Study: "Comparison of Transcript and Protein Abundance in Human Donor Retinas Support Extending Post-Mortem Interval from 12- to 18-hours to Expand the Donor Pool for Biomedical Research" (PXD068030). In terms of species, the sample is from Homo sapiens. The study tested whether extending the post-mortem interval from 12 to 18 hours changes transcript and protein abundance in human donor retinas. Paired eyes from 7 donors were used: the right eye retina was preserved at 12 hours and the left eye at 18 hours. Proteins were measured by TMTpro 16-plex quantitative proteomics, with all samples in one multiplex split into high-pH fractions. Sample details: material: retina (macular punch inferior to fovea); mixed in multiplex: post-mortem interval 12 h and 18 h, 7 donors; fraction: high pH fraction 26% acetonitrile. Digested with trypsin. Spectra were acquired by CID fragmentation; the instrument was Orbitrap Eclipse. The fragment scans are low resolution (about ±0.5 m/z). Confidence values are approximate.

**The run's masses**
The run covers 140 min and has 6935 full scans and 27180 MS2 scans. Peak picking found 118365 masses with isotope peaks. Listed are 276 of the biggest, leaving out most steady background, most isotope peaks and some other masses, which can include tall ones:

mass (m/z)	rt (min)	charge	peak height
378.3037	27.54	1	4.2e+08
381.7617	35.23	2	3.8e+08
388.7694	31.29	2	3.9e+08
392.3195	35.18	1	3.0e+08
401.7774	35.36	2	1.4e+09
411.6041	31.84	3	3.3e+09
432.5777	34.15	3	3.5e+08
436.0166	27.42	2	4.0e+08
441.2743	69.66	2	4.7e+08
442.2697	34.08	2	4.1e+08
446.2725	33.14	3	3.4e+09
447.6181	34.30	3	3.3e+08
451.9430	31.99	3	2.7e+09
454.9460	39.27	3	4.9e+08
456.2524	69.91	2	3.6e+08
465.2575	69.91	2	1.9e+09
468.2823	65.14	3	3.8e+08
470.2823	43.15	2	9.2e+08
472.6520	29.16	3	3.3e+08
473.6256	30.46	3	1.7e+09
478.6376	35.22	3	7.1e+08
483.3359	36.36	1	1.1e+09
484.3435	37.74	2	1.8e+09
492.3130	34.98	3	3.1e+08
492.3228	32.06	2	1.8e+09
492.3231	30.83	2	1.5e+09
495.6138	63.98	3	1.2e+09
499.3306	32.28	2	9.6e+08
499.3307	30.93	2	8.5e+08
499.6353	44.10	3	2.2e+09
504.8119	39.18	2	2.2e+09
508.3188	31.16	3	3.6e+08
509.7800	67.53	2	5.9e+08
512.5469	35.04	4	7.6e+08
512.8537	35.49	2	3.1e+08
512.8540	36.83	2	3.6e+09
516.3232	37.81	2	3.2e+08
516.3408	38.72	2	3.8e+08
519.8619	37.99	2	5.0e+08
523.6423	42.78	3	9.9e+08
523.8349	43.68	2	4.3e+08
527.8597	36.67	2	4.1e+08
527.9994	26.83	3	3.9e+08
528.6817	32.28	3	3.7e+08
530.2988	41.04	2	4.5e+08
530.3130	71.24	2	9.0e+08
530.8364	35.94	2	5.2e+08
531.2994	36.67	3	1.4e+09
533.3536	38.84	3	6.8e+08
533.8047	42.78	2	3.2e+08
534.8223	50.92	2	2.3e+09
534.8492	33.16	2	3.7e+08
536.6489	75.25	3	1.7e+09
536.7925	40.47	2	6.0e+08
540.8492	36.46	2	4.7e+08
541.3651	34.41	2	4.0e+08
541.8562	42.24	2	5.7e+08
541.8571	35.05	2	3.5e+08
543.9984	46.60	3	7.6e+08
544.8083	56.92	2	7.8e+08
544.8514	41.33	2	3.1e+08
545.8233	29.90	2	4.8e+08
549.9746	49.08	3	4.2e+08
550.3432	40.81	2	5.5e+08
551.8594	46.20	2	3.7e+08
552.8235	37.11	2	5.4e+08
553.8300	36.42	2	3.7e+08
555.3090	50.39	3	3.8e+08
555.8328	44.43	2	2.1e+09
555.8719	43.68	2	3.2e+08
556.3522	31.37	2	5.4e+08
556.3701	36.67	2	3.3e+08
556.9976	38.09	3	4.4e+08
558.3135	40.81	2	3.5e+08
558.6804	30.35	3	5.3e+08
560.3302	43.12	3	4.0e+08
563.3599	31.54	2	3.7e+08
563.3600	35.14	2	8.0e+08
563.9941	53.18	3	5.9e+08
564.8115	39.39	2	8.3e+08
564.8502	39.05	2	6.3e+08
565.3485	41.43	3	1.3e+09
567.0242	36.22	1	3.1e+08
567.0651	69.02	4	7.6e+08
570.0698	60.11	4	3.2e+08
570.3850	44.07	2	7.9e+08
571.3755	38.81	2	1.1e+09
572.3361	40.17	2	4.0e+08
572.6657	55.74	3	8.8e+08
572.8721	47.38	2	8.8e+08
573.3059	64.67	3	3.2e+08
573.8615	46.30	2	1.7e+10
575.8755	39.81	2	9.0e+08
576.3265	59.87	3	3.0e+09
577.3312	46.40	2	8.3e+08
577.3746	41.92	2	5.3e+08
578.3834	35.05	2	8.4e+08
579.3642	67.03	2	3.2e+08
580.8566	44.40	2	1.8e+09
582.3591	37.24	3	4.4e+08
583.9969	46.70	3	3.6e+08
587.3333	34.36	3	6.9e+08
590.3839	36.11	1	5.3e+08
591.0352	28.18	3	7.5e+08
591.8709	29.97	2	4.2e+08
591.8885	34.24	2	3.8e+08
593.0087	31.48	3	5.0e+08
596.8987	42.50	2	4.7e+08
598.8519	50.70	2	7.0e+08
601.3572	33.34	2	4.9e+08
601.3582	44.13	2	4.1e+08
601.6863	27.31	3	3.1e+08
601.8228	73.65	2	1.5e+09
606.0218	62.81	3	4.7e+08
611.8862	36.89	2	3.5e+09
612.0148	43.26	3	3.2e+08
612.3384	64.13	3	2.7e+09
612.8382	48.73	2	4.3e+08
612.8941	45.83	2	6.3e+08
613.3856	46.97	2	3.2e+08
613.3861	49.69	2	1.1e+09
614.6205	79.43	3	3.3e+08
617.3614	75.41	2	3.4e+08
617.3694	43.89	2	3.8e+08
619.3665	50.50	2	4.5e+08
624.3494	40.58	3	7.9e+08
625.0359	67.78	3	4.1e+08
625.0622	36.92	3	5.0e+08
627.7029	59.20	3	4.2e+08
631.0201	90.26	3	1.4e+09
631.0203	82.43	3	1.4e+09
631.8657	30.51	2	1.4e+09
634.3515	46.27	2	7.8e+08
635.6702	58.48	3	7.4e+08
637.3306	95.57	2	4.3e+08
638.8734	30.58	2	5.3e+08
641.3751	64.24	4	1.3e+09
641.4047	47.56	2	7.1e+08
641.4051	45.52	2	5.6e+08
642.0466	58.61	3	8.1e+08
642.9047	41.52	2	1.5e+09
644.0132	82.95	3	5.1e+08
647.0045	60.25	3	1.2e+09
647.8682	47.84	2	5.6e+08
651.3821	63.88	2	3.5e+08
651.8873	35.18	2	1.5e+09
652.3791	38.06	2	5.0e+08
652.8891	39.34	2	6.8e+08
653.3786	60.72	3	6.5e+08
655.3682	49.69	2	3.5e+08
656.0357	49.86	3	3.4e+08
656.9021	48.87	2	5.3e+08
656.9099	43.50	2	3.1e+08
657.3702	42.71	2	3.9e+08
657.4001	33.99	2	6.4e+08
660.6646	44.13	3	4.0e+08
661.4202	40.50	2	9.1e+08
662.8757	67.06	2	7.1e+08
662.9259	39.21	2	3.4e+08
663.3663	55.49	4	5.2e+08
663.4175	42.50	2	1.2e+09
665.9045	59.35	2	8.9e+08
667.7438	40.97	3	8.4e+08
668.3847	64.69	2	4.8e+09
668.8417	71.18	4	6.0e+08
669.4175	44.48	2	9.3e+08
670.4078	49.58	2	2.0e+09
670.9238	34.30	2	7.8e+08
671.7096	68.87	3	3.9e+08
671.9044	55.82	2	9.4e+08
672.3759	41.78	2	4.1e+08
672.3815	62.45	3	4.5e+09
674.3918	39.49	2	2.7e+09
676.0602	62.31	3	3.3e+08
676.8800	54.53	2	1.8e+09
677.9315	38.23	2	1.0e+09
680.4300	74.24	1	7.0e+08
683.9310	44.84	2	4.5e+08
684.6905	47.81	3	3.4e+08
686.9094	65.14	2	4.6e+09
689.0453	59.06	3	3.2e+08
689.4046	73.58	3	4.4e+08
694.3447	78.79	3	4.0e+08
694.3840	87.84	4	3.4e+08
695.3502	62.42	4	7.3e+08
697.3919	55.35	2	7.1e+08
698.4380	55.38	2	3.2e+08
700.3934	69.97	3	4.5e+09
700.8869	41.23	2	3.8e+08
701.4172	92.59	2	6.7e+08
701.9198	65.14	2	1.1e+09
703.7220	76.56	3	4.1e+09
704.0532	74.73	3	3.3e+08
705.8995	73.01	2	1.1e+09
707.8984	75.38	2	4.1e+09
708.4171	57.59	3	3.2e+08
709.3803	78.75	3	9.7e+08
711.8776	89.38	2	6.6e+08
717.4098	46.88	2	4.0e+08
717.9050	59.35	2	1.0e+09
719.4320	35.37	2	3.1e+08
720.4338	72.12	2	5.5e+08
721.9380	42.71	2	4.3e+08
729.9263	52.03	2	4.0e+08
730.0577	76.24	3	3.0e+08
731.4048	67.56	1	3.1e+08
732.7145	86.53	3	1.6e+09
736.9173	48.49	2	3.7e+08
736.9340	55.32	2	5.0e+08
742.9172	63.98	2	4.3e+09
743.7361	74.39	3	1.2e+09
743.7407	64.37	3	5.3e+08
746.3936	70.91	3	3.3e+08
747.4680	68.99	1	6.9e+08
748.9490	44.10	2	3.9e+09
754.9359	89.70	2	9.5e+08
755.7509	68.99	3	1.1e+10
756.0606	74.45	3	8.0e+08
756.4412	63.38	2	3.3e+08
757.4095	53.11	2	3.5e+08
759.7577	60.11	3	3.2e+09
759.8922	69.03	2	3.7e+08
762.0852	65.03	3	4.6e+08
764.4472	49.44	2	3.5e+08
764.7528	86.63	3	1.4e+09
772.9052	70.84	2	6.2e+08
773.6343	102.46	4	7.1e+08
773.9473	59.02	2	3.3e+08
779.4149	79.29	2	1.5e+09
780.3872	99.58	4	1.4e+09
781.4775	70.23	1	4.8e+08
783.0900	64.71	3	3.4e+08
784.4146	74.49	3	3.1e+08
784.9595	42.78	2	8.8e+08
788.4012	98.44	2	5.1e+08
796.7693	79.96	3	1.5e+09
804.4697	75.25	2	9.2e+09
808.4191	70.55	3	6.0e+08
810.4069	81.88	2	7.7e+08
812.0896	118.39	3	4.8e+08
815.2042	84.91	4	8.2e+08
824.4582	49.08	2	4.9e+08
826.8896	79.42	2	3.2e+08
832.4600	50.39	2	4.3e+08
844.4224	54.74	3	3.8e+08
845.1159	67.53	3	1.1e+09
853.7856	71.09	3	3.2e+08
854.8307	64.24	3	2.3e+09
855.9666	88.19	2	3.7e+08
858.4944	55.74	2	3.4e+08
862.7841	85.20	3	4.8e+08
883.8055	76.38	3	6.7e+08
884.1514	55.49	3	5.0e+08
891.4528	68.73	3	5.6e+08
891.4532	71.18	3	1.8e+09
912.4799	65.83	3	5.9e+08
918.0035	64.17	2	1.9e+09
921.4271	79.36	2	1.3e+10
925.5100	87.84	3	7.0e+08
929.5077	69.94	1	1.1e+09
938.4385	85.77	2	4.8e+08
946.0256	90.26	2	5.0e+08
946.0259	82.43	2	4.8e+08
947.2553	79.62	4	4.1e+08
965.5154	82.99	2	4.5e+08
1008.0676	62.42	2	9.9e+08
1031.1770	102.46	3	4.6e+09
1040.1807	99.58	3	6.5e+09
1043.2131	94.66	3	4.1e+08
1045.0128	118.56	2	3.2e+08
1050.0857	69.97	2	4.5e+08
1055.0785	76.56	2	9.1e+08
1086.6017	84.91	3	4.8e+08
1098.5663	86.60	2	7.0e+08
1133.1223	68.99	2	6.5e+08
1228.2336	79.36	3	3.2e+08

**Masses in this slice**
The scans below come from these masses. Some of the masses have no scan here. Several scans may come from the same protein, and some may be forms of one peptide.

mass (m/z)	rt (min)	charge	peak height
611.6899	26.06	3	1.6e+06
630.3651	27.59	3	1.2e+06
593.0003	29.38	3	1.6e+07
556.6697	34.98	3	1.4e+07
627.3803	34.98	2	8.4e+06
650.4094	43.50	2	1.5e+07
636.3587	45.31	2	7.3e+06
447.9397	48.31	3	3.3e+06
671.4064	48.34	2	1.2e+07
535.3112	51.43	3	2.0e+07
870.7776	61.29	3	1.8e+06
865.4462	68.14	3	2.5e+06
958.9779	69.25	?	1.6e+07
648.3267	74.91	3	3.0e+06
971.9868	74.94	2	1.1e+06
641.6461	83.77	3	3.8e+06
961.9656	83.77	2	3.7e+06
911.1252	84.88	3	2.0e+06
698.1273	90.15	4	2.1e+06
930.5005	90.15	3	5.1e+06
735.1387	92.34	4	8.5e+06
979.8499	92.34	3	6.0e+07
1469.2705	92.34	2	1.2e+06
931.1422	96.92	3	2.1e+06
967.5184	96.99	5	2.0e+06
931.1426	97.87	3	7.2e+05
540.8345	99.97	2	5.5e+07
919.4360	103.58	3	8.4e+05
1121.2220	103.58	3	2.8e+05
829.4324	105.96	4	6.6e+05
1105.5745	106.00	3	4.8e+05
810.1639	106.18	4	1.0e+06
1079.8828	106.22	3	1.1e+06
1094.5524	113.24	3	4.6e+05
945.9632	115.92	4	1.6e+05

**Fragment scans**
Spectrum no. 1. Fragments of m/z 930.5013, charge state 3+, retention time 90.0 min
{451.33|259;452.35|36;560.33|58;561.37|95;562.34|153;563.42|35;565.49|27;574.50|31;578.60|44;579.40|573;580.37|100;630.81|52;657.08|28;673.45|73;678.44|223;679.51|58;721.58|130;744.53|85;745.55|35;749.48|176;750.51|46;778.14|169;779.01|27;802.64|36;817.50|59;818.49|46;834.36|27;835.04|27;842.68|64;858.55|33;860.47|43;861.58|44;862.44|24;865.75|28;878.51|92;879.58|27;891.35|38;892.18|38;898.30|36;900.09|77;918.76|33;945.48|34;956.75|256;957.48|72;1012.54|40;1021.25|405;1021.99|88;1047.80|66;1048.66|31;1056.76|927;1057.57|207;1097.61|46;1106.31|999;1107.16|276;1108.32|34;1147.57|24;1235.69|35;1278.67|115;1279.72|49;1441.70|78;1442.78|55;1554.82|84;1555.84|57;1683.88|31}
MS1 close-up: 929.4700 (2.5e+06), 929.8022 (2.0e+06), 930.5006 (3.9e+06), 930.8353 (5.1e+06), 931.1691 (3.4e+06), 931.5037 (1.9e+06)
What each peak is: 451.33: y1, 579.40: y2, 678.44: y3, 749.48: y4, 878.51: y5, 1235.69: y8, 560.33: b3, 673.45: b4, 744.53: b5, 858.55: b6, 945.48: b7, 1147.57: b9, 1278.67: b10, 1441.70: b11, 721.58: b11++, 1554.82: b12, 778.14: b12++, 1683.88: b13, 900.09: b14++, 956.75: b15++, 1021.25: b16++, 1056.76: b17++, 1106.31: b18++, 561.37: y2-H2O, 562.34: y2-NH3, 860.47: y5-H2O, 861.58: y5-NH3, 957.48: y14-H2O++, 630.81: b10-H2O++, 452.35: y1 13C, 563.42: y2-NH3 13C, 580.37: y2 13C, 679.51: y3 13C, 745.55: b5 13C, 750.51: y4 13C, 862.44: y5-NH3 13C, 879.58: y5 13C, 1279.72: b10 13C, 1442.78: b11 13C, 1555.84: b12 13C
Top candidate: [TMTpro]-ALALANSDSMYIEDLEAVQK[TMTpro]
P(correct): 99%

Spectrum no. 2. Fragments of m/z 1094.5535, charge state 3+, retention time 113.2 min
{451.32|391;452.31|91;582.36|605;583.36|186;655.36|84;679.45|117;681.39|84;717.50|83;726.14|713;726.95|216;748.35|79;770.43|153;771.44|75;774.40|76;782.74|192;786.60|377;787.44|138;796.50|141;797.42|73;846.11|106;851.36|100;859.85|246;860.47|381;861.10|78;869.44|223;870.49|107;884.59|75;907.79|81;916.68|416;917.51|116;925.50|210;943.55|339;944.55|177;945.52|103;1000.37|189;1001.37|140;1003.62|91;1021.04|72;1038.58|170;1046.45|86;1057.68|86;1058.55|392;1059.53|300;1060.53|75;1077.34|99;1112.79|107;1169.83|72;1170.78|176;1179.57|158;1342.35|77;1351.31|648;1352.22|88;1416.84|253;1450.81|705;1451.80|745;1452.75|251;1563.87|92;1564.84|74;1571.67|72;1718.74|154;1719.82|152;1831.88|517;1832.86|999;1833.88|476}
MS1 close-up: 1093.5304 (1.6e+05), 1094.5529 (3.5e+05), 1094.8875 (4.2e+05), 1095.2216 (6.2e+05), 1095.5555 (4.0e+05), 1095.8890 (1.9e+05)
What each peak is: 451.32: y1, 582.36: y2, 681.39: y3, 796.50: y4, 925.50: y5, 1038.58: y6, 1450.81: y10, 726.14: y10++, 1563.87: y11, 782.74: y11++, 884.59: y13++, 1112.79: y17++, 679.45: b3, 943.55: b5, 1058.55: b6, 1571.67: b11, 786.60: b11++, 1718.74: b12, 859.85: b12++, 1831.88: b13, 916.68: b13++, 1179.57: b18++, 851.36: b12-H2O++ or b12-NH3++, 452.31: y1 13C, 583.36: y2 13C, 797.42: y4 13C, 944.55: b5 13C, 1059.53: b6 13C, 1451.80: y10 13C, 1564.84: y11 13C, 1719.82: b12 13C
Top candidate: [TMTpro]-VFQTYDPEDN[Deamidated]GFIPDSLLEDVMK[TMTpro]
P(correct): 90%

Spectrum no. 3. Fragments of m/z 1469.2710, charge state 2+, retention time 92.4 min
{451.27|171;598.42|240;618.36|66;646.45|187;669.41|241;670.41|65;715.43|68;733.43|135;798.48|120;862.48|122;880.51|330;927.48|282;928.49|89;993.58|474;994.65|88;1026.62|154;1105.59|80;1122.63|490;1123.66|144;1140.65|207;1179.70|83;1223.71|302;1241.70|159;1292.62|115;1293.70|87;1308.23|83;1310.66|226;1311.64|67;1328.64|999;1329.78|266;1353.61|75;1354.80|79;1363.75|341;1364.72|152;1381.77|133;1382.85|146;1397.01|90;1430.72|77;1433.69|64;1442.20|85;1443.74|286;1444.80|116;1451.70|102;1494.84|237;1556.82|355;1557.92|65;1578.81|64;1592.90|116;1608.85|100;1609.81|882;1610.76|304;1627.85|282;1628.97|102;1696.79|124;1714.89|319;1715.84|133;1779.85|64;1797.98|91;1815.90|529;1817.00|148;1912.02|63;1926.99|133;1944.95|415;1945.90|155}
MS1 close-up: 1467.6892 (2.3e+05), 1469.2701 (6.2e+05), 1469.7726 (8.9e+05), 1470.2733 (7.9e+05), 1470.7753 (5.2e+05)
What each peak is: 451.27: y1, 598.42: y2, 669.41: y3, 798.48: y4, 927.48: y5, 1026.62: y6, 1140.65: y7, 1241.70: y8, 1328.64: y9, 1443.74: y10, 1556.82: y11, 1627.85: y12, 1714.89: y13, 1815.90: y14, 1944.95: y15, 646.45: b3, 733.43: b4, 880.51: b5, 993.58: b6, 1122.63: b7, 1223.71: b8, 1310.66: b9, 1381.77: b10, 1494.84: b11, 1609.81: b12, 1696.79: b13, 1797.98: b14, 1912.02: b15, 1926.99: y15-H2O, 715.43: b4-H2O, 862.48: b5-H2O, 1105.59: b7-NH3, 1292.62: b9-H2O, 1363.75: b10-H2O, 1592.90: b12-NH3, 1779.85: b14-H2O, 618.36: a3, 1353.61: a10, 670.41: y3 13C, 928.49: y5 13C, 994.65: b6 13C, 1123.66: b7 13C, 1329.78: y9 13C, 1444.80: y10 13C, 1557.92: y11 13C, 1610.76: b12 13C, 1628.97: y12 13C, 1715.84: y13 13C, 1817.00: y14 13C, 1945.90: y15 13C
Top candidate: [TMTpro]-NNLSFIETSALDSTNVEEAFK[TMTpro]
P(correct): 99%

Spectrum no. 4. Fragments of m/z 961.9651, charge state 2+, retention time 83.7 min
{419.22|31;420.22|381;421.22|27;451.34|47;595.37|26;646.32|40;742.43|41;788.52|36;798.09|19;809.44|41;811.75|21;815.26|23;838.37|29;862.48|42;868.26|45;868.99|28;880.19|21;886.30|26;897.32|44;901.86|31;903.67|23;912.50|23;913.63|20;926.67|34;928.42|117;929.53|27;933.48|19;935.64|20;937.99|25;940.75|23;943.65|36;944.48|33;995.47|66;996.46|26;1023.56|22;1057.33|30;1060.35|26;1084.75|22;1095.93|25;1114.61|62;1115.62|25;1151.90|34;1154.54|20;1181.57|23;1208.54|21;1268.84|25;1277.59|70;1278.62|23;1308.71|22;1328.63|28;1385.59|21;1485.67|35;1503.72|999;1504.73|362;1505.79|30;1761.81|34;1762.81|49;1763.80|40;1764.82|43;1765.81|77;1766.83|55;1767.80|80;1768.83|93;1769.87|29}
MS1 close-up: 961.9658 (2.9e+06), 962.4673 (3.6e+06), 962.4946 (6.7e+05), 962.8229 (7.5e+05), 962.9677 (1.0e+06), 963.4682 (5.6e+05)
What each peak is: 595.37: y5, 742.43: y6, 928.42: y7, 1114.61: y9, 1277.59: y10, 1503.72: y12, 420.22: b1, 646.32: b3, 809.44: b4, 995.47: b6, 1181.57: b7, 1328.63: b8, 1385.59: b9, 1485.67: y12-H2O, 838.37: a5, 421.22: b1 13C, 929.53: y7 13C, 996.46: b6 13C, 1115.62: y9 13C, 1278.62: y10 13C, 1504.73: y12 13C
Top candidate: [TMTpro]-DPEYGEWFGYLSR
P(correct): 99%

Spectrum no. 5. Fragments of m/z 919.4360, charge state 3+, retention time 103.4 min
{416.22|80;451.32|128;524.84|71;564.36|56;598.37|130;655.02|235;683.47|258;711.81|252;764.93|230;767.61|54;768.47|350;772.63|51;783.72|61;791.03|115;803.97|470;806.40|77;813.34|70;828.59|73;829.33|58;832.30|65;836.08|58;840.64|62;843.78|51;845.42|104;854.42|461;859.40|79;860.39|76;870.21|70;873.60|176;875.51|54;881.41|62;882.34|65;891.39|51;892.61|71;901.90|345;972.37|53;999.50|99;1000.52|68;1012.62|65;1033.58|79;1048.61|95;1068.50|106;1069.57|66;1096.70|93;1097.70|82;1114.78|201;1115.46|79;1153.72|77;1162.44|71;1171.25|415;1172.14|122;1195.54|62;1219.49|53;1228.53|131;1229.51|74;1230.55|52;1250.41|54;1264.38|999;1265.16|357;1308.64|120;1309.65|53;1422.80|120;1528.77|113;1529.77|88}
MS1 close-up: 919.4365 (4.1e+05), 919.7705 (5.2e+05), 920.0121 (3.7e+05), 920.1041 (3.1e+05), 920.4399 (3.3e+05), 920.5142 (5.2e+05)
What each peak is: 416.22: y3, 1068.50: y9, 1228.53: y10, 806.40: b7, 1048.61: b9, 1195.54: b10, 598.37: b10++, 1308.64: b11, 655.02: b11++, 683.47: b12++, 1528.77: b13, 764.93: b13++, 1114.78: b19++, 1171.25: b20++, 1264.38: b21++, 836.08: b14-H2O++, 1069.57: y9 13C, 1229.51: y10 13C, 1309.65: b11 13C, 1529.77: b13 13C
Top candidate: [TMTpro]-GSGGGDALEFLGYC[Carbamidomethyl]PQENALWPN
P(correct): 90%

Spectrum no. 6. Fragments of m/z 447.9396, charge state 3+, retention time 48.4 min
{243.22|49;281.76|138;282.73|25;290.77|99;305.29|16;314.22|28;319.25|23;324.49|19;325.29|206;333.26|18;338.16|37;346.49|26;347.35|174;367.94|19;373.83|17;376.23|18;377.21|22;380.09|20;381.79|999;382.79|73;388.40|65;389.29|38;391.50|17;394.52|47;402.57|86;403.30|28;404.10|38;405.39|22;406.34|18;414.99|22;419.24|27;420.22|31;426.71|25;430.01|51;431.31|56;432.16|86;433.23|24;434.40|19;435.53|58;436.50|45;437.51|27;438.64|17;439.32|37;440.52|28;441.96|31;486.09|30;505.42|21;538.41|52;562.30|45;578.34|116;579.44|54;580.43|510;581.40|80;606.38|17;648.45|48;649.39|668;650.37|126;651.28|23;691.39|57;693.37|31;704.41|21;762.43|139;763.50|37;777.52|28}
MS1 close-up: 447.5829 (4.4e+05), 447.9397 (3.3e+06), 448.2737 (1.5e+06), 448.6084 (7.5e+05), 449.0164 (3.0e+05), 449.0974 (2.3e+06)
What each peak is: 580.43: y2, 290.77: y2++, 693.37: y3, 347.35: y3++, 578.34: b3, 649.39: b4, 325.29: b4++, 762.43: b5, 381.79: b5++, 579.44: b3 13C, 581.40: y2 13C, 650.37: b4 13C, 763.50: b5 13C
Top candidate: [TMTpro]-AAMALEK[TMTpro]
P(correct): 85%

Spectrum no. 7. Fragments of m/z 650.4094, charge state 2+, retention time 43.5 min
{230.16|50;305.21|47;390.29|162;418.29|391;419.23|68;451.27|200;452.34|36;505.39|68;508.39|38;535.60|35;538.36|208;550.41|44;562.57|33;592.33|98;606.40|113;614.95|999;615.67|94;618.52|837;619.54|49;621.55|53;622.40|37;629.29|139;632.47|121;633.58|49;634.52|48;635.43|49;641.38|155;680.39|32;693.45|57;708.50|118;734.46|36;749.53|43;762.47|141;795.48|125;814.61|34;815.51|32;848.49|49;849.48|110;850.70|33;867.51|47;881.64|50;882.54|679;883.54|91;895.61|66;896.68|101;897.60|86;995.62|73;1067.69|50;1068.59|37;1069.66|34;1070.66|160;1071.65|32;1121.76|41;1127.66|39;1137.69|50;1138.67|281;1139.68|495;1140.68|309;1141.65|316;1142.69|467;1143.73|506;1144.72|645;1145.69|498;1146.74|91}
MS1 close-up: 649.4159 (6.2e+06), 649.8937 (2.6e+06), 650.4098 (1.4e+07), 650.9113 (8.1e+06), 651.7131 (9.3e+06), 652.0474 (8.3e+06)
What each peak is: 451.27: y1, 508.39: y2, 621.55: y3, 708.50: y4, 795.48: y5, 882.54: y6, 418.29: b1, 505.39: b2, 592.33: b3, 849.48: b6, 390.29: a1, 641.38: p-H2O++, 419.23: b1 13C, 452.34: y1 13C, 883.54: y6 13C
Top candidate: [TMTpro]-ISSSLGK[TMTpro]
P(correct): 50%
Runners-up: [TMTpro]-LSSSLGK[TMTpro], probability 50%
Leucine and isoleucine cannot be told apart here.

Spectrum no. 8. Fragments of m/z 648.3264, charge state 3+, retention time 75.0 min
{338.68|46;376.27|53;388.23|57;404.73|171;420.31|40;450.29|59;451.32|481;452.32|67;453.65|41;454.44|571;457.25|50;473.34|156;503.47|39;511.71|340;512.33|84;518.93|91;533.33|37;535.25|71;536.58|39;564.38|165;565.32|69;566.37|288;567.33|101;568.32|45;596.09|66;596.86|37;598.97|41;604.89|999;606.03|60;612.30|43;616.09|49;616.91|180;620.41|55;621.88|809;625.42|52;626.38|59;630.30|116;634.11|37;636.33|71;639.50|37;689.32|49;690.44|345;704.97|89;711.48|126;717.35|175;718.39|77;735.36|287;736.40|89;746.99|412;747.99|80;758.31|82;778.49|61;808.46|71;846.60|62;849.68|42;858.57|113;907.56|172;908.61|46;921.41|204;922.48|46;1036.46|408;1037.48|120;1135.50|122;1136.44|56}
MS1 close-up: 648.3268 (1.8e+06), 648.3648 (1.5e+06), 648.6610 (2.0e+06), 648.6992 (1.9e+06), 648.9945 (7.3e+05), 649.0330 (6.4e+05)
What each peak is: 451.32: y1, 566.37: y2, 376.27: y4++, 808.46: y5, 404.73: y5++, 907.56: y6, 454.44: y6++, 511.71: y7++, 604.89: y8++, 704.97: y10++, 778.49: y11++, 858.57: y12++, 388.23: b3, 535.25: b4, 636.33: b5, 735.36: b6, 921.41: b7, 1036.46: b8, 518.93: b8++, 1135.50: b9, 625.42: b11++, 689.32: b12++, 746.99: b13++, 717.35: b6-H2O, 567.33: y2 13C, 736.40: b6 13C, 908.61: y6 13C, 922.48: b7 13C, 1037.48: b8 13C, 1136.44: b9 13C
Top candidate: NIC[Carbamidomethyl]FTVWDVGGQDK[TMTpro]
P(correct): 99%

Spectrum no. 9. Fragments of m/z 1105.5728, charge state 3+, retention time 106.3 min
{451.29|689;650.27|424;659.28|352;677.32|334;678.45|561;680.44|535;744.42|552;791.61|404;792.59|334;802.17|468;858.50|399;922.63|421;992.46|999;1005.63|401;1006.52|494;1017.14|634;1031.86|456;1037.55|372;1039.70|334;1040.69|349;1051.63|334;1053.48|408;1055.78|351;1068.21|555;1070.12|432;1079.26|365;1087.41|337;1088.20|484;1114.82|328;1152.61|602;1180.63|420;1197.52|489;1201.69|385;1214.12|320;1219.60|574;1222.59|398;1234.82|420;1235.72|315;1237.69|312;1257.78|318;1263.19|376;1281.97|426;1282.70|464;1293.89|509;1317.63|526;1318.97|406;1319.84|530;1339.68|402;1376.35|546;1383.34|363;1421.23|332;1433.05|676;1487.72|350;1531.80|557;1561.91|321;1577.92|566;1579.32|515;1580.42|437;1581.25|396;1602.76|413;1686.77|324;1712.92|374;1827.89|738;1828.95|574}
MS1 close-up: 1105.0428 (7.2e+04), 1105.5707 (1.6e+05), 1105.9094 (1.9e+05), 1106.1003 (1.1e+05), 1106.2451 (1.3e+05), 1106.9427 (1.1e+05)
What each peak is: 451.29: y1, 678.45: y3, 791.61: y4, 922.63: y5, 1051.63: y6, 1180.63: y7, 1317.63: y8, 1487.72: y10, 1602.76: y11, 802.17: y11++, 858.50: y12++, 1017.14: y15++, 1219.60: y18++, 1319.84: y20++, 677.32: b3, 1006.52: b6, 1282.70: b8, 1339.68: b9, 1712.92: b12, 1827.89: b13, 1068.21: b16++, 1197.52: b18++, 1376.35: b21++
Top candidate: [TMTpro]-QEDAEEYLGFILN[Deamidated]GLHEEMLNLK[TMTpro]
P(correct): 99%

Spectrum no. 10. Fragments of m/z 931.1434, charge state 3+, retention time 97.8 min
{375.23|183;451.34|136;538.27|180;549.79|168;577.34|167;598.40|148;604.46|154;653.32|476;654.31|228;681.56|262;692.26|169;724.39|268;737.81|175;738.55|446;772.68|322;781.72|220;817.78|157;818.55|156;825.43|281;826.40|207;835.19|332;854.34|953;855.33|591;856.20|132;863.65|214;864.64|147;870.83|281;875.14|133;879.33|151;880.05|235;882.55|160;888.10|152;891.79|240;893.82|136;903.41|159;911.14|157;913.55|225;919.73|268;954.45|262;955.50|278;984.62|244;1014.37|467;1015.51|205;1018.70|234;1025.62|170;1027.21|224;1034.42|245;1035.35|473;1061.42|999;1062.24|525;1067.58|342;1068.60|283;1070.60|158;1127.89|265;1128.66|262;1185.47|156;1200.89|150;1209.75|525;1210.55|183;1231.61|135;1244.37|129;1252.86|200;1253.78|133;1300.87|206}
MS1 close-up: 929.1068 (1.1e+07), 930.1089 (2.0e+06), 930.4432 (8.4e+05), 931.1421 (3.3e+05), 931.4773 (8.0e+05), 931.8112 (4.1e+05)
What each peak is: 375.23: y3, 538.27: y4, 653.32: y5, 724.39: y6, 825.43: y7, 954.45: y8, 1067.58: y9, 1200.89: y21++, 577.34: b3, 737.81: b11++, 781.72: b12++, 919.73: b14++, 1127.89: b18++, 1252.86: b20++, 772.68: b12-H2O++, 1025.62: b16-H2O++, 654.31: y5 13C
Top candidate: [TMTpro]-SNAPQIVAEM[Oxidation]LSYLETADYSIR
P(correct): 99%

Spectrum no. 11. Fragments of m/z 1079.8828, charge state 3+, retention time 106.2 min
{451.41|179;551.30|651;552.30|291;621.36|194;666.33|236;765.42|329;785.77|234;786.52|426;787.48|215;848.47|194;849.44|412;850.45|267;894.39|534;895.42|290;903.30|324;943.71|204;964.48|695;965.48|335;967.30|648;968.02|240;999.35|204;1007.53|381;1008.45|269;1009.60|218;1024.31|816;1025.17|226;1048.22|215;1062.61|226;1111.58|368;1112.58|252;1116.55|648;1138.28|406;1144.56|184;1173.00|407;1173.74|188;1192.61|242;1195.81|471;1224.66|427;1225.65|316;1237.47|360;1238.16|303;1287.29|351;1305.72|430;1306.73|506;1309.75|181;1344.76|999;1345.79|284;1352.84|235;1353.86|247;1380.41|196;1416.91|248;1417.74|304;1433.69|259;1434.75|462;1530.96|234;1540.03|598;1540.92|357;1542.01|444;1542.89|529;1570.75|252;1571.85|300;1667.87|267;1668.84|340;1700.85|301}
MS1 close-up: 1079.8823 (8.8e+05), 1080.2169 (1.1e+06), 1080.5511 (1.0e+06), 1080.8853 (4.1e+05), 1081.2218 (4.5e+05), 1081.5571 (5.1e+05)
What each peak is: 551.30: y5, 666.33: y6, 765.42: y7, 894.39: y8, 1007.53: y9, 1305.72: y12, 1433.69: y13, 1570.75: y14, 785.77: y14++, 943.71: y17++, 1416.91: y26++, 621.36: b4, 849.44: b6, 964.48: b7, 1111.58: b8, 1224.66: b9, 1667.87: b13, 903.30: b14++, 967.30: b15++, 1024.31: b16++, 1116.55: b18++, 1173.00: b19++, 1237.47: b20++, 1352.84: y24++ or b10, 552.30: y5 13C, 895.42: y8 13C, 965.48: b7 13C, 1008.45: y9 13C, 1112.58: b8 13C, 1225.65: b9 13C, 1571.85: y14 13C, 1668.84: b13 13C
Top candidate: [TMTpro]-TGASIDDFIQSVEHQNIALEVDAFGTR
P(correct): 99%

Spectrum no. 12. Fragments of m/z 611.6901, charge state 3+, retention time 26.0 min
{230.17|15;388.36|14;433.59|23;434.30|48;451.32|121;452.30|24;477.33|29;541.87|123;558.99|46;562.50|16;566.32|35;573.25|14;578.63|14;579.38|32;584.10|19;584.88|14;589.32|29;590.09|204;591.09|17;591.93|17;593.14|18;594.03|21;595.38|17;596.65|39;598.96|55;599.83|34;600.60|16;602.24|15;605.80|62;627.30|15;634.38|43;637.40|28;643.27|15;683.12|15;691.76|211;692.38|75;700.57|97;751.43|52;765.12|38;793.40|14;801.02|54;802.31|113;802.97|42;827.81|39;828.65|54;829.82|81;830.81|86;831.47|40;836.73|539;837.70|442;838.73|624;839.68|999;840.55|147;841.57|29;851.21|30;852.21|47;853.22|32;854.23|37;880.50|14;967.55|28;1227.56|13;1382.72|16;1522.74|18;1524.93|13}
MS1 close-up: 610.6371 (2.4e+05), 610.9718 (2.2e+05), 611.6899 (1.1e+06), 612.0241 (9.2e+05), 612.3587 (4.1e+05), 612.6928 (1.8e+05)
What each peak is: 451.32: y1, 566.32: y2, 637.40: y3, 751.43: y4, 880.50: y5, 967.55: y6, 700.57: y7++, 477.33: b3++, 541.87: b4++, 598.96: b5++, 634.38: b6++, 1382.72: b7, 590.09: b5-H2O++, 838.73: a2, 691.76: b7++ or y7-H2O++, 605.80: p-H2O+++, 452.30: y1 13C
Top candidate: [TMTpro]-EK[TMTpro]SENADK[TMTpro]
P(correct): 99%

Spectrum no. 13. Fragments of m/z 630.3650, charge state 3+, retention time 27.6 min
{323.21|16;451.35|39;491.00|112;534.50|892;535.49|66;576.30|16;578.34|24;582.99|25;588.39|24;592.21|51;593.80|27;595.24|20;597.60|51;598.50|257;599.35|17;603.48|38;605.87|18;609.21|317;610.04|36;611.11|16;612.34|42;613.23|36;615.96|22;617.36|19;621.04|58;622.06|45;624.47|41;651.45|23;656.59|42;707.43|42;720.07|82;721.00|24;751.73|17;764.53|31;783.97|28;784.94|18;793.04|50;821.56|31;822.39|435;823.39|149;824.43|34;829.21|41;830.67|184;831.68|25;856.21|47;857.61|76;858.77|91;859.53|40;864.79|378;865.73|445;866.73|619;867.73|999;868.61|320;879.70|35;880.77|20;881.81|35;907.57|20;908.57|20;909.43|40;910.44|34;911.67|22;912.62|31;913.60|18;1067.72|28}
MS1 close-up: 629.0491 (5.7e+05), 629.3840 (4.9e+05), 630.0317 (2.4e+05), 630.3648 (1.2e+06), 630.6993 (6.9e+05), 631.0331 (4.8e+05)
What each peak is: 451.35: y1, 491.00: y3++, 1067.72: y4, 534.50: y4++, 656.59: y6++, 764.53: y8++, 578.34: b3, 707.43: b4, 822.39: b5, 909.43: b6, 720.07: b8++, 865.73: y2-H2O, 823.39: b5 13C
Top candidate: [TMTpro]-GSEEDSPK[TMTpro]K[TMTpro]
P(correct): 99%

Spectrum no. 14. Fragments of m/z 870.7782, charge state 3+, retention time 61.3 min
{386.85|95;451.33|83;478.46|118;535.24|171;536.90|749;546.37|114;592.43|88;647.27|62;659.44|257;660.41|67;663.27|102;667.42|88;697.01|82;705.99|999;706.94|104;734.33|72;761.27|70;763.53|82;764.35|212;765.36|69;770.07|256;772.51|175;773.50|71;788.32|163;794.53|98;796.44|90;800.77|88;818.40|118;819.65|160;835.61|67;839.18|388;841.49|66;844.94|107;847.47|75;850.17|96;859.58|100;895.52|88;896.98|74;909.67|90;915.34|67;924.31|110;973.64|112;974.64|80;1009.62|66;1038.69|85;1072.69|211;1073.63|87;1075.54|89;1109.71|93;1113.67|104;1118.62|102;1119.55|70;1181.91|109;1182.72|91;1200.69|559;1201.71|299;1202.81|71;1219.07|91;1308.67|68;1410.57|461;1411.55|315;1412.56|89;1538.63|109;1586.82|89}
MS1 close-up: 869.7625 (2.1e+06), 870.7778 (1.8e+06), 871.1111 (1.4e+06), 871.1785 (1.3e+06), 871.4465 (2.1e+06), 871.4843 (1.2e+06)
What each peak is: 535.24: y4, 663.27: y5, 764.35: y6, 1410.57: y12, 705.99: y12++, 1538.63: y13, 770.07: y13++, 819.65: y14++, 546.37: b3, 659.44: b4, 772.51: b5, 859.58: b6, 973.64: b7, 1072.69: b8, 536.90: b8++, 1200.69: b9, 924.31: b15++, 1038.69: b17++, 1118.62: b18++, 1219.07: b20++, 697.01: y12-H2O++, 841.49: b6-H2O, 1109.71: b18-H2O++, 660.41: b4 13C, 765.36: y6 13C, 773.50: b5 13C, 1073.63: b8 13C, 1201.71: b9 13C, 1411.55: y12 13C
Top candidate: [TMTpro]-GALILSNVQPSDTM[Oxidation]VTQC[Carbamidomethyl]EAR
P(correct): 99%

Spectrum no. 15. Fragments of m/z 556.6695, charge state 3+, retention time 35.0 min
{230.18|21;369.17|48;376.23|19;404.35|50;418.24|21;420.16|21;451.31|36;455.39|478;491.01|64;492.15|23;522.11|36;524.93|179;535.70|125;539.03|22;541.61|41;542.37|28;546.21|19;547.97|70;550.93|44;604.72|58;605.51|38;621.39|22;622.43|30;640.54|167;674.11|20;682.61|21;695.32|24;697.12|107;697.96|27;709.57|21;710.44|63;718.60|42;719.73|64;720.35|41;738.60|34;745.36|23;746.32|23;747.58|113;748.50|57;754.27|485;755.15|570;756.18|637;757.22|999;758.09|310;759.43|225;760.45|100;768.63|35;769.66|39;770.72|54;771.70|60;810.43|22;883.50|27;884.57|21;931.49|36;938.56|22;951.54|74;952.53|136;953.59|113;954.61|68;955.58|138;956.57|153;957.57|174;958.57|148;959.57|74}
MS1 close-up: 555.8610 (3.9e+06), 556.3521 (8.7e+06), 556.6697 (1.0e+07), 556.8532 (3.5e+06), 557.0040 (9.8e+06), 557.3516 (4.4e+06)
What each peak is: 759.43: y7, 931.49: y9, 455.39: b3++, 640.54: b7++, 697.12: b8++, 747.58: b9++, 709.57: a1, 952.53: a4, 760.45: y7 13C
Top candidate: [TMTpro]-K[TMTpro]GDAEVAITR
P(correct): 99%

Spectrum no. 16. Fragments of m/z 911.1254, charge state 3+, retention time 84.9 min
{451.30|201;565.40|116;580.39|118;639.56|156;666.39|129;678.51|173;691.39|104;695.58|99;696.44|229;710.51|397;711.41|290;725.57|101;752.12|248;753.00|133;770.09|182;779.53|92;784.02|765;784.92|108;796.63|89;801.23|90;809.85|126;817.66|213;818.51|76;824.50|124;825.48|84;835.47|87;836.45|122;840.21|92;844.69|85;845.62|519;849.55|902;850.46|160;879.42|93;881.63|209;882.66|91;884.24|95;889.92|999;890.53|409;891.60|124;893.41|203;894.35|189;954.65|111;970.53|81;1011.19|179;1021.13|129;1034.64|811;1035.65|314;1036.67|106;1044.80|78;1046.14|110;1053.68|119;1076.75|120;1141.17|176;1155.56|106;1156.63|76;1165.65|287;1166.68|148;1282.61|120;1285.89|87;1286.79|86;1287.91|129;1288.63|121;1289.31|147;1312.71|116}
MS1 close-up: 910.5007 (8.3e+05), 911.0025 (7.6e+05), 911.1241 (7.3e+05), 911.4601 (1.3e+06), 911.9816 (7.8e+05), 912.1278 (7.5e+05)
What each peak is: 451.30: y1, 580.39: y2, 824.50: y4, 1034.64: y6, 1165.65: y7, 1312.71: y8, 725.57: y9++, 1021.13: y14++, 691.39: b4, 1282.61: b9, 710.51: b10++, 784.02: b11++, 849.55: b12++, 954.65: b14++, 1011.19: b15++, 1076.75: b16++, 1141.17: b17++, 825.48: y4 13C, 1035.65: y6 13C, 1166.68: y7 13C
Top candidate: [TMTpro]-GDVDM[Oxidation]SEVEHFMPILMEK[TMTpro]
P(correct): 99%

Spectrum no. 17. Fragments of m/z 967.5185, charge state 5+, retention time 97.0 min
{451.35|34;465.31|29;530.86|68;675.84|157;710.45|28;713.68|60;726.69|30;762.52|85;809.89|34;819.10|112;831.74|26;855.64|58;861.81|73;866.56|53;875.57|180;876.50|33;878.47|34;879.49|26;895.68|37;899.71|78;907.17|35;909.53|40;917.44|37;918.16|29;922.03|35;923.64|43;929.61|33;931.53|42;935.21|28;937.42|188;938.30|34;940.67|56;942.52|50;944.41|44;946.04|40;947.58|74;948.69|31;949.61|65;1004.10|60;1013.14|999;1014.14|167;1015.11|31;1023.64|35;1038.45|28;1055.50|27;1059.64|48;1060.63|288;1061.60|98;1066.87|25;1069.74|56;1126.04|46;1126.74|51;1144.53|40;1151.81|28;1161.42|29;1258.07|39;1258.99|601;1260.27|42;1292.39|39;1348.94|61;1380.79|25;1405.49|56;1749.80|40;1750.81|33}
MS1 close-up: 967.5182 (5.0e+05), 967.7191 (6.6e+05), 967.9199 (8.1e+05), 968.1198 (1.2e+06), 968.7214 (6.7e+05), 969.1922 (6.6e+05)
What each peak is: 451.35: y1, 710.45: y4, 1380.79: y10, 907.17: y11++, 1013.14: y13++, 1069.74: y14++, 1258.99: y29+++, 947.58: b6, 1060.63: b7, 1292.39: b21++, 1405.49: b23++, 948.69: b6 13C, 1061.60: b7 13C
Top candidate: [TMTpro]-IQQDTGIPEEDQELLQEAGLALIPDK[TMTpro]PATQC[Carbamidomethyl]ISDGK[TMTpro]
P(correct): 90%

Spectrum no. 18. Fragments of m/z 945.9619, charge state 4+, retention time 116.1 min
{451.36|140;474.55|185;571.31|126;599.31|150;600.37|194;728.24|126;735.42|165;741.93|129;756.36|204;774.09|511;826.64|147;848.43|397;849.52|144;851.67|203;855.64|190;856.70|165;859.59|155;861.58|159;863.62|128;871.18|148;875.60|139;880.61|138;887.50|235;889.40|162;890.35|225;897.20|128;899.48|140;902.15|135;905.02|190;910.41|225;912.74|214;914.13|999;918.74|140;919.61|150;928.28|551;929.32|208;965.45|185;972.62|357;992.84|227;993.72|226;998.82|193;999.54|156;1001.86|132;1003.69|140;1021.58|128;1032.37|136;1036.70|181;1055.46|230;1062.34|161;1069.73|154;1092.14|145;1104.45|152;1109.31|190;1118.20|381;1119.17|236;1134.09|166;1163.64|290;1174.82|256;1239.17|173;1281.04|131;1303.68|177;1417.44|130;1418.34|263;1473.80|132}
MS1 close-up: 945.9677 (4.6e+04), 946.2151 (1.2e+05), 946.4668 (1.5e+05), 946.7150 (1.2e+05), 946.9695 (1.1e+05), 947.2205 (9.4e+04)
What each peak is: none
Top candidate: no reliable match

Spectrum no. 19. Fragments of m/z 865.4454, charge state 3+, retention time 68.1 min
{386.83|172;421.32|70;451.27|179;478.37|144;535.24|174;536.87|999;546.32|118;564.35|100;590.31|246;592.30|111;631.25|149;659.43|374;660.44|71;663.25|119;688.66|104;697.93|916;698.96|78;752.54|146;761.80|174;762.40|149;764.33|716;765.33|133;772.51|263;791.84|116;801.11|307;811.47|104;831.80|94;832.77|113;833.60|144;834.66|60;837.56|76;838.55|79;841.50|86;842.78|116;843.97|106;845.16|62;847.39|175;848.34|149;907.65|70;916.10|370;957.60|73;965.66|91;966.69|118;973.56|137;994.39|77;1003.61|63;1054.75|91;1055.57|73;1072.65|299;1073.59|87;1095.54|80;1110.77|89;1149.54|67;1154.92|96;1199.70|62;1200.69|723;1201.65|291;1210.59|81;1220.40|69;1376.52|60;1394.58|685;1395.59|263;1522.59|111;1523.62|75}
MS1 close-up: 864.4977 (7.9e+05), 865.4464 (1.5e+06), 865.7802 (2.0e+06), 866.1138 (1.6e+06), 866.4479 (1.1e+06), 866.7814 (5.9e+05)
Against scan 14, this peptide measures about 16.00 Da lighter. Recurring here: scan 14's b5, b7, b8, b8++, b9, y4, y5 and y6. Moved by the same mass, divided by the ion's charge: scan 14's b15++ to 916.10, b18++ to 1110.77, y12 to 1394.58, y12++ to 697.93, y13 to 1522.59.
What each peak is: 535.24: y4, 663.25: y5, 764.33: y6, 994.39: y8, 1095.54: y9, 1394.58: y12, 697.93: y12++, 1522.59: y13, 761.80: y13++, 811.47: y14++, 546.32: b3, 659.43: b4, 772.51: b5, 386.83: b5++, 973.56: b7, 1072.65: b8, 536.87: b8++, 1200.69: b9, 801.11: b13++, 916.10: b15++, 966.69: b16++, 1110.77: b18++, 1376.52: y12-H2O, 841.50: b6-H2O, 957.60: b16-H2O++, 1210.59: y10 or b20++, 660.44: b4 13C, 765.33: y6 13C, 1073.59: b8 13C, 1201.65: b9 13C, 1395.59: y12 13C, 1523.62: y13 13C
Top candidate: [TMTpro]-GALILSNVQPSDTMVTQC[Carbamidomethyl]EAR
P(correct): 99%

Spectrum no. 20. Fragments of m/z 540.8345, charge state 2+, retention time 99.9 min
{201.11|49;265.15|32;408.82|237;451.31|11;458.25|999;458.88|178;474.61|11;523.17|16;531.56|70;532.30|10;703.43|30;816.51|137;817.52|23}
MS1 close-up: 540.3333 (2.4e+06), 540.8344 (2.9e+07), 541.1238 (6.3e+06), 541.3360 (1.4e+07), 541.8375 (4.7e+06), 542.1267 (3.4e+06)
What each peak is: 265.15: y2, 703.43: b4, 816.51: b5, 817.52: b5 13C
Top candidate: [TMTpro]-DAVLLVF
P(correct): 75%

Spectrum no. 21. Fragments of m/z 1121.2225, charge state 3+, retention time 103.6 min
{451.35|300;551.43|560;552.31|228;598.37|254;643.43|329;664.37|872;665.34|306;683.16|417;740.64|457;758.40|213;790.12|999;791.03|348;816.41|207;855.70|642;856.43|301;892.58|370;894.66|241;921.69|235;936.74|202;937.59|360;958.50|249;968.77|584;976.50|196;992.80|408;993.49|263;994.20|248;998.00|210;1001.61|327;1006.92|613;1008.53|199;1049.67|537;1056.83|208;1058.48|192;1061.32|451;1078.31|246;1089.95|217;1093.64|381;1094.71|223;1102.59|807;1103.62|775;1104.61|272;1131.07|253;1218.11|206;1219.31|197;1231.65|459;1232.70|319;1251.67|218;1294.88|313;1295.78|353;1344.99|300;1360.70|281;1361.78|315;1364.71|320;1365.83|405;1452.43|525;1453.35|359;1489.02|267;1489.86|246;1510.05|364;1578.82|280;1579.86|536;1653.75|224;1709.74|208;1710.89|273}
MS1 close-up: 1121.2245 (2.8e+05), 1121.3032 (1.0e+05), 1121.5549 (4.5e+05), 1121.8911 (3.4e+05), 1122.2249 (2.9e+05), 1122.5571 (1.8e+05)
What each peak is: 1102.59: y6, 1231.65: y7, 1360.70: y8, 551.43: b2, 664.37: b3, 976.50: b6, 1251.67: b8, 1364.71: b9, 1578.82: b11, 790.12: b11++, 1709.74: b12, 855.70: b12++, 1001.61: b14++, 958.50: b6-H2O, 892.58: y11++ or y4, 552.31: b2 13C, 665.34: b3 13C, 1232.70: y7 13C, 1710.89: b12 13C
Top candidate: [TMTpro]-MDIPNTFQIDVMYEEEPLK[TMTpro]DYY
P(correct): 99%

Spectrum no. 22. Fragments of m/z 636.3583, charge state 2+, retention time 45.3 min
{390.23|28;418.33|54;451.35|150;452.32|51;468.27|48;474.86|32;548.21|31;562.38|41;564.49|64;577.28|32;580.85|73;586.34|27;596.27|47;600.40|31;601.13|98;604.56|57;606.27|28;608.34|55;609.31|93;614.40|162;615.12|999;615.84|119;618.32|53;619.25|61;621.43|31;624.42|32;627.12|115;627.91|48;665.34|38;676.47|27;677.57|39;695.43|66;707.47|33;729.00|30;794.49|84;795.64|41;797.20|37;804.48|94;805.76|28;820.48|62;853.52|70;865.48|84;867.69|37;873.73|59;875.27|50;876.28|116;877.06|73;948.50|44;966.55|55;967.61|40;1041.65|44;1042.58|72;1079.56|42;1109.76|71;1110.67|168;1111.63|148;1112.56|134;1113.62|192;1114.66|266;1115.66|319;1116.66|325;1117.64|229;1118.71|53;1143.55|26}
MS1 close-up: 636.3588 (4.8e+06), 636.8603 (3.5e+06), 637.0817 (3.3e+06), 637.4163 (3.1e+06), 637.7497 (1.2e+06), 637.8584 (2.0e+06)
What each peak is: 577.28: y5, 676.47: y6, 804.48: y7, 468.27: b1, 596.27: b2, 695.43: b3, 794.49: b4, 865.48: b5, 966.55: b6, 390.23: y3-NH3, 948.50: b6-H2O, 1079.56: b7-H2O, 627.12: p-H2O++, 795.64: b4 13C, 967.61: b6 13C
Top candidate: [TMTpro]-YQVVATMR
P(correct): 90%

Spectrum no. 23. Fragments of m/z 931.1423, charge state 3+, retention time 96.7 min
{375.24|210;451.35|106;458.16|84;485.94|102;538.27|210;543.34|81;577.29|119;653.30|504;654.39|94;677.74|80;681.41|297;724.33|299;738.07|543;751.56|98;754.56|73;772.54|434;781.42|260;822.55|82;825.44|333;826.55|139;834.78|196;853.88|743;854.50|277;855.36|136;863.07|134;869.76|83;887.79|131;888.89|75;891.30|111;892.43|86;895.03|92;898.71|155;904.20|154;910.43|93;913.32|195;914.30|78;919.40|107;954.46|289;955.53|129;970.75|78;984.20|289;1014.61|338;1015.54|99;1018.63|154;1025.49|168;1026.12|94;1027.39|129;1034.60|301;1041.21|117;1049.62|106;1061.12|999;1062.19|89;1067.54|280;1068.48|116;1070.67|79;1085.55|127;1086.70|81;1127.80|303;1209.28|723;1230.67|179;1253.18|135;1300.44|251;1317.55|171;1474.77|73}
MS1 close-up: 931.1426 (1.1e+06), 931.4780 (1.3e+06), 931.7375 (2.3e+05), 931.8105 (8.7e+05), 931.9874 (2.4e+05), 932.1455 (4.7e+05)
The same precursor as scan 10. Shared peaks include scan 10's b18++, y3, y4, y5, y6, y7, y8 and y9.
What each peak is: 375.24: y3, 538.27: y4, 653.30: y5, 724.33: y6, 825.44: y7, 954.46: y8, 1067.54: y9, 1230.67: y10, 1317.55: y11, 853.88: y14++, 577.29: b3, 1014.61: b7, 1085.55: b8, 1474.77: b11, 738.07: b11++, 781.42: b12++, 863.07: b13++, 919.40: b14++, 984.20: b15++, 1034.60: b16++, 1127.80: b18++, 1209.28: b19++, 772.54: b12-H2O++, 1025.49: b16-H2O++, 1061.12: b17-H2O++, 654.39: y5 13C, 826.55: y7 13C, 955.53: y8 13C, 1015.54: b7 13C, 1068.48: y9 13C, 1086.70: b8 13C
Top candidate: [TMTpro]-SNAPQIVAEM[Oxidation]LSYLETADYSIR
P(correct): 99%

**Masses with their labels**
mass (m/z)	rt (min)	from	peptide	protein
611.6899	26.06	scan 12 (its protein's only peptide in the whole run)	[TMTpro]-EK[TMTpro]SENADK[TMTpro]	KDSR (rests on one peptide)
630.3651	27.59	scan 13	[TMTpro]-GSEEDSPK[TMTpro]K[TMTpro]	HTATSF1
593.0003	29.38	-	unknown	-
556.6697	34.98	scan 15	[TMTpro]-K[TMTpro]GDAEVAITR	ABCA8
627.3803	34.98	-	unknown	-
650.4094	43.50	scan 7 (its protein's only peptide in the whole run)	[TMTpro]-ISSSLGK[TMTpro] (I or L uncertain)	ASH1L (or a close relative) (rests on one peptide)
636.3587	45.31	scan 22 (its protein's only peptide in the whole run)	[TMTpro]-YQVVATMR	RDH8 (rests on one peptide)
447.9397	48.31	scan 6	[TMTpro]-AAMALEK[TMTpro]	FTL
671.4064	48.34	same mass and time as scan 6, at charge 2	[TMTpro]-AAMALEK[TMTpro]	FTL
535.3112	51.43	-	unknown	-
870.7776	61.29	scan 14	[TMTpro]-GALILSNVQPSDTM[Oxidation]VTQC[Carbamidomethyl]EAR	L1CAM
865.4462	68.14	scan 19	[TMTpro]-GALILSNVQPSDTMVTQC[Carbamidomethyl]EAR	L1CAM
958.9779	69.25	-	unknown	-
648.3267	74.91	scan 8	NIC[Carbamidomethyl]FTVWDVGGQDK[TMTpro]	ARF5
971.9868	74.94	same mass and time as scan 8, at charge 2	NIC[Carbamidomethyl]FTVWDVGGQDK[TMTpro]	ARF5
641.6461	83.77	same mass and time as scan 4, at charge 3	[TMTpro]-DPEYGEWFGYLSR	RENBP
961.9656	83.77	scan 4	[TMTpro]-DPEYGEWFGYLSR	RENBP
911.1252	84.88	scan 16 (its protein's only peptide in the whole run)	[TMTpro]-GDVDM[Oxidation]SEVEHFMPILMEK[TMTpro]	AP1M1 (rests on one peptide)
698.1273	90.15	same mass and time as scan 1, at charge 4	[TMTpro]-ALALANSDSMYIEDLEAVQK[TMTpro]	ESRRB
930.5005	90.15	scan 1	[TMTpro]-ALALANSDSMYIEDLEAVQK[TMTpro]	ESRRB
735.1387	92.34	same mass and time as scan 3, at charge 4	[TMTpro]-NNLSFIETSALDSTNVEEAFK[TMTpro]	RAB11B
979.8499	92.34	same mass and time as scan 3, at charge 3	[TMTpro]-NNLSFIETSALDSTNVEEAFK[TMTpro]	RAB11B
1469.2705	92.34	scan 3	[TMTpro]-NNLSFIETSALDSTNVEEAFK[TMTpro]	RAB11B
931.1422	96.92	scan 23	[TMTpro]-SNAPQIVAEM[Oxidation]LSYLETADYSIR	AP2A2
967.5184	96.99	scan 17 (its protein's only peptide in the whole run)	[TMTpro]-IQQDTGIPEEDQELLQEAGLALIPDK[TMTpro]PATQC[Carbamidomethyl]ISDGK[TMTpro]	IKBKB (rests on one peptide)
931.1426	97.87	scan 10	[TMTpro]-SNAPQIVAEM[Oxidation]LSYLETADYSIR	AP2A2
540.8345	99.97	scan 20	[TMTpro]-DAVLLVF (uncertain)	ARF5 (or a close relative), if the peptide is right
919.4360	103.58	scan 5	[TMTpro]-GSGGGDALEFLGYC[Carbamidomethyl]PQENALWPN	ABCA8
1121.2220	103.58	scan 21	[TMTpro]-MDIPNTFQIDVMYEEEPLK[TMTpro]DYY	BMI1
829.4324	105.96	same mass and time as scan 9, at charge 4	[TMTpro]-QEDAEEYLGFILN[Deamidated]GLHEEMLNLK[TMTpro]	USP10
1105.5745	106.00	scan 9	[TMTpro]-QEDAEEYLGFILN[Deamidated]GLHEEMLNLK[TMTpro]	USP10
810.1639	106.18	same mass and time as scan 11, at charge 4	[TMTpro]-TGASIDDFIQSVEHQNIALEVDAFGTR	ABCA8
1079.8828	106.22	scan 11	[TMTpro]-TGASIDDFIQSVEHQNIALEVDAFGTR	ABCA8
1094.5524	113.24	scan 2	[TMTpro]-VFQTYDPEDN[Deamidated]GFIPDSLLEDVMK[TMTpro]	MINDY3
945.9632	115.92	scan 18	unknown	-

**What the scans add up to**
- Scans 5, 11 and 15: 3 peptides of ABC-type organic anion transporter ABCA8 (ABCA8, O94911). These scans cover residues 921-947, 1351-1373 and 1391-1400 of its 1621 residues.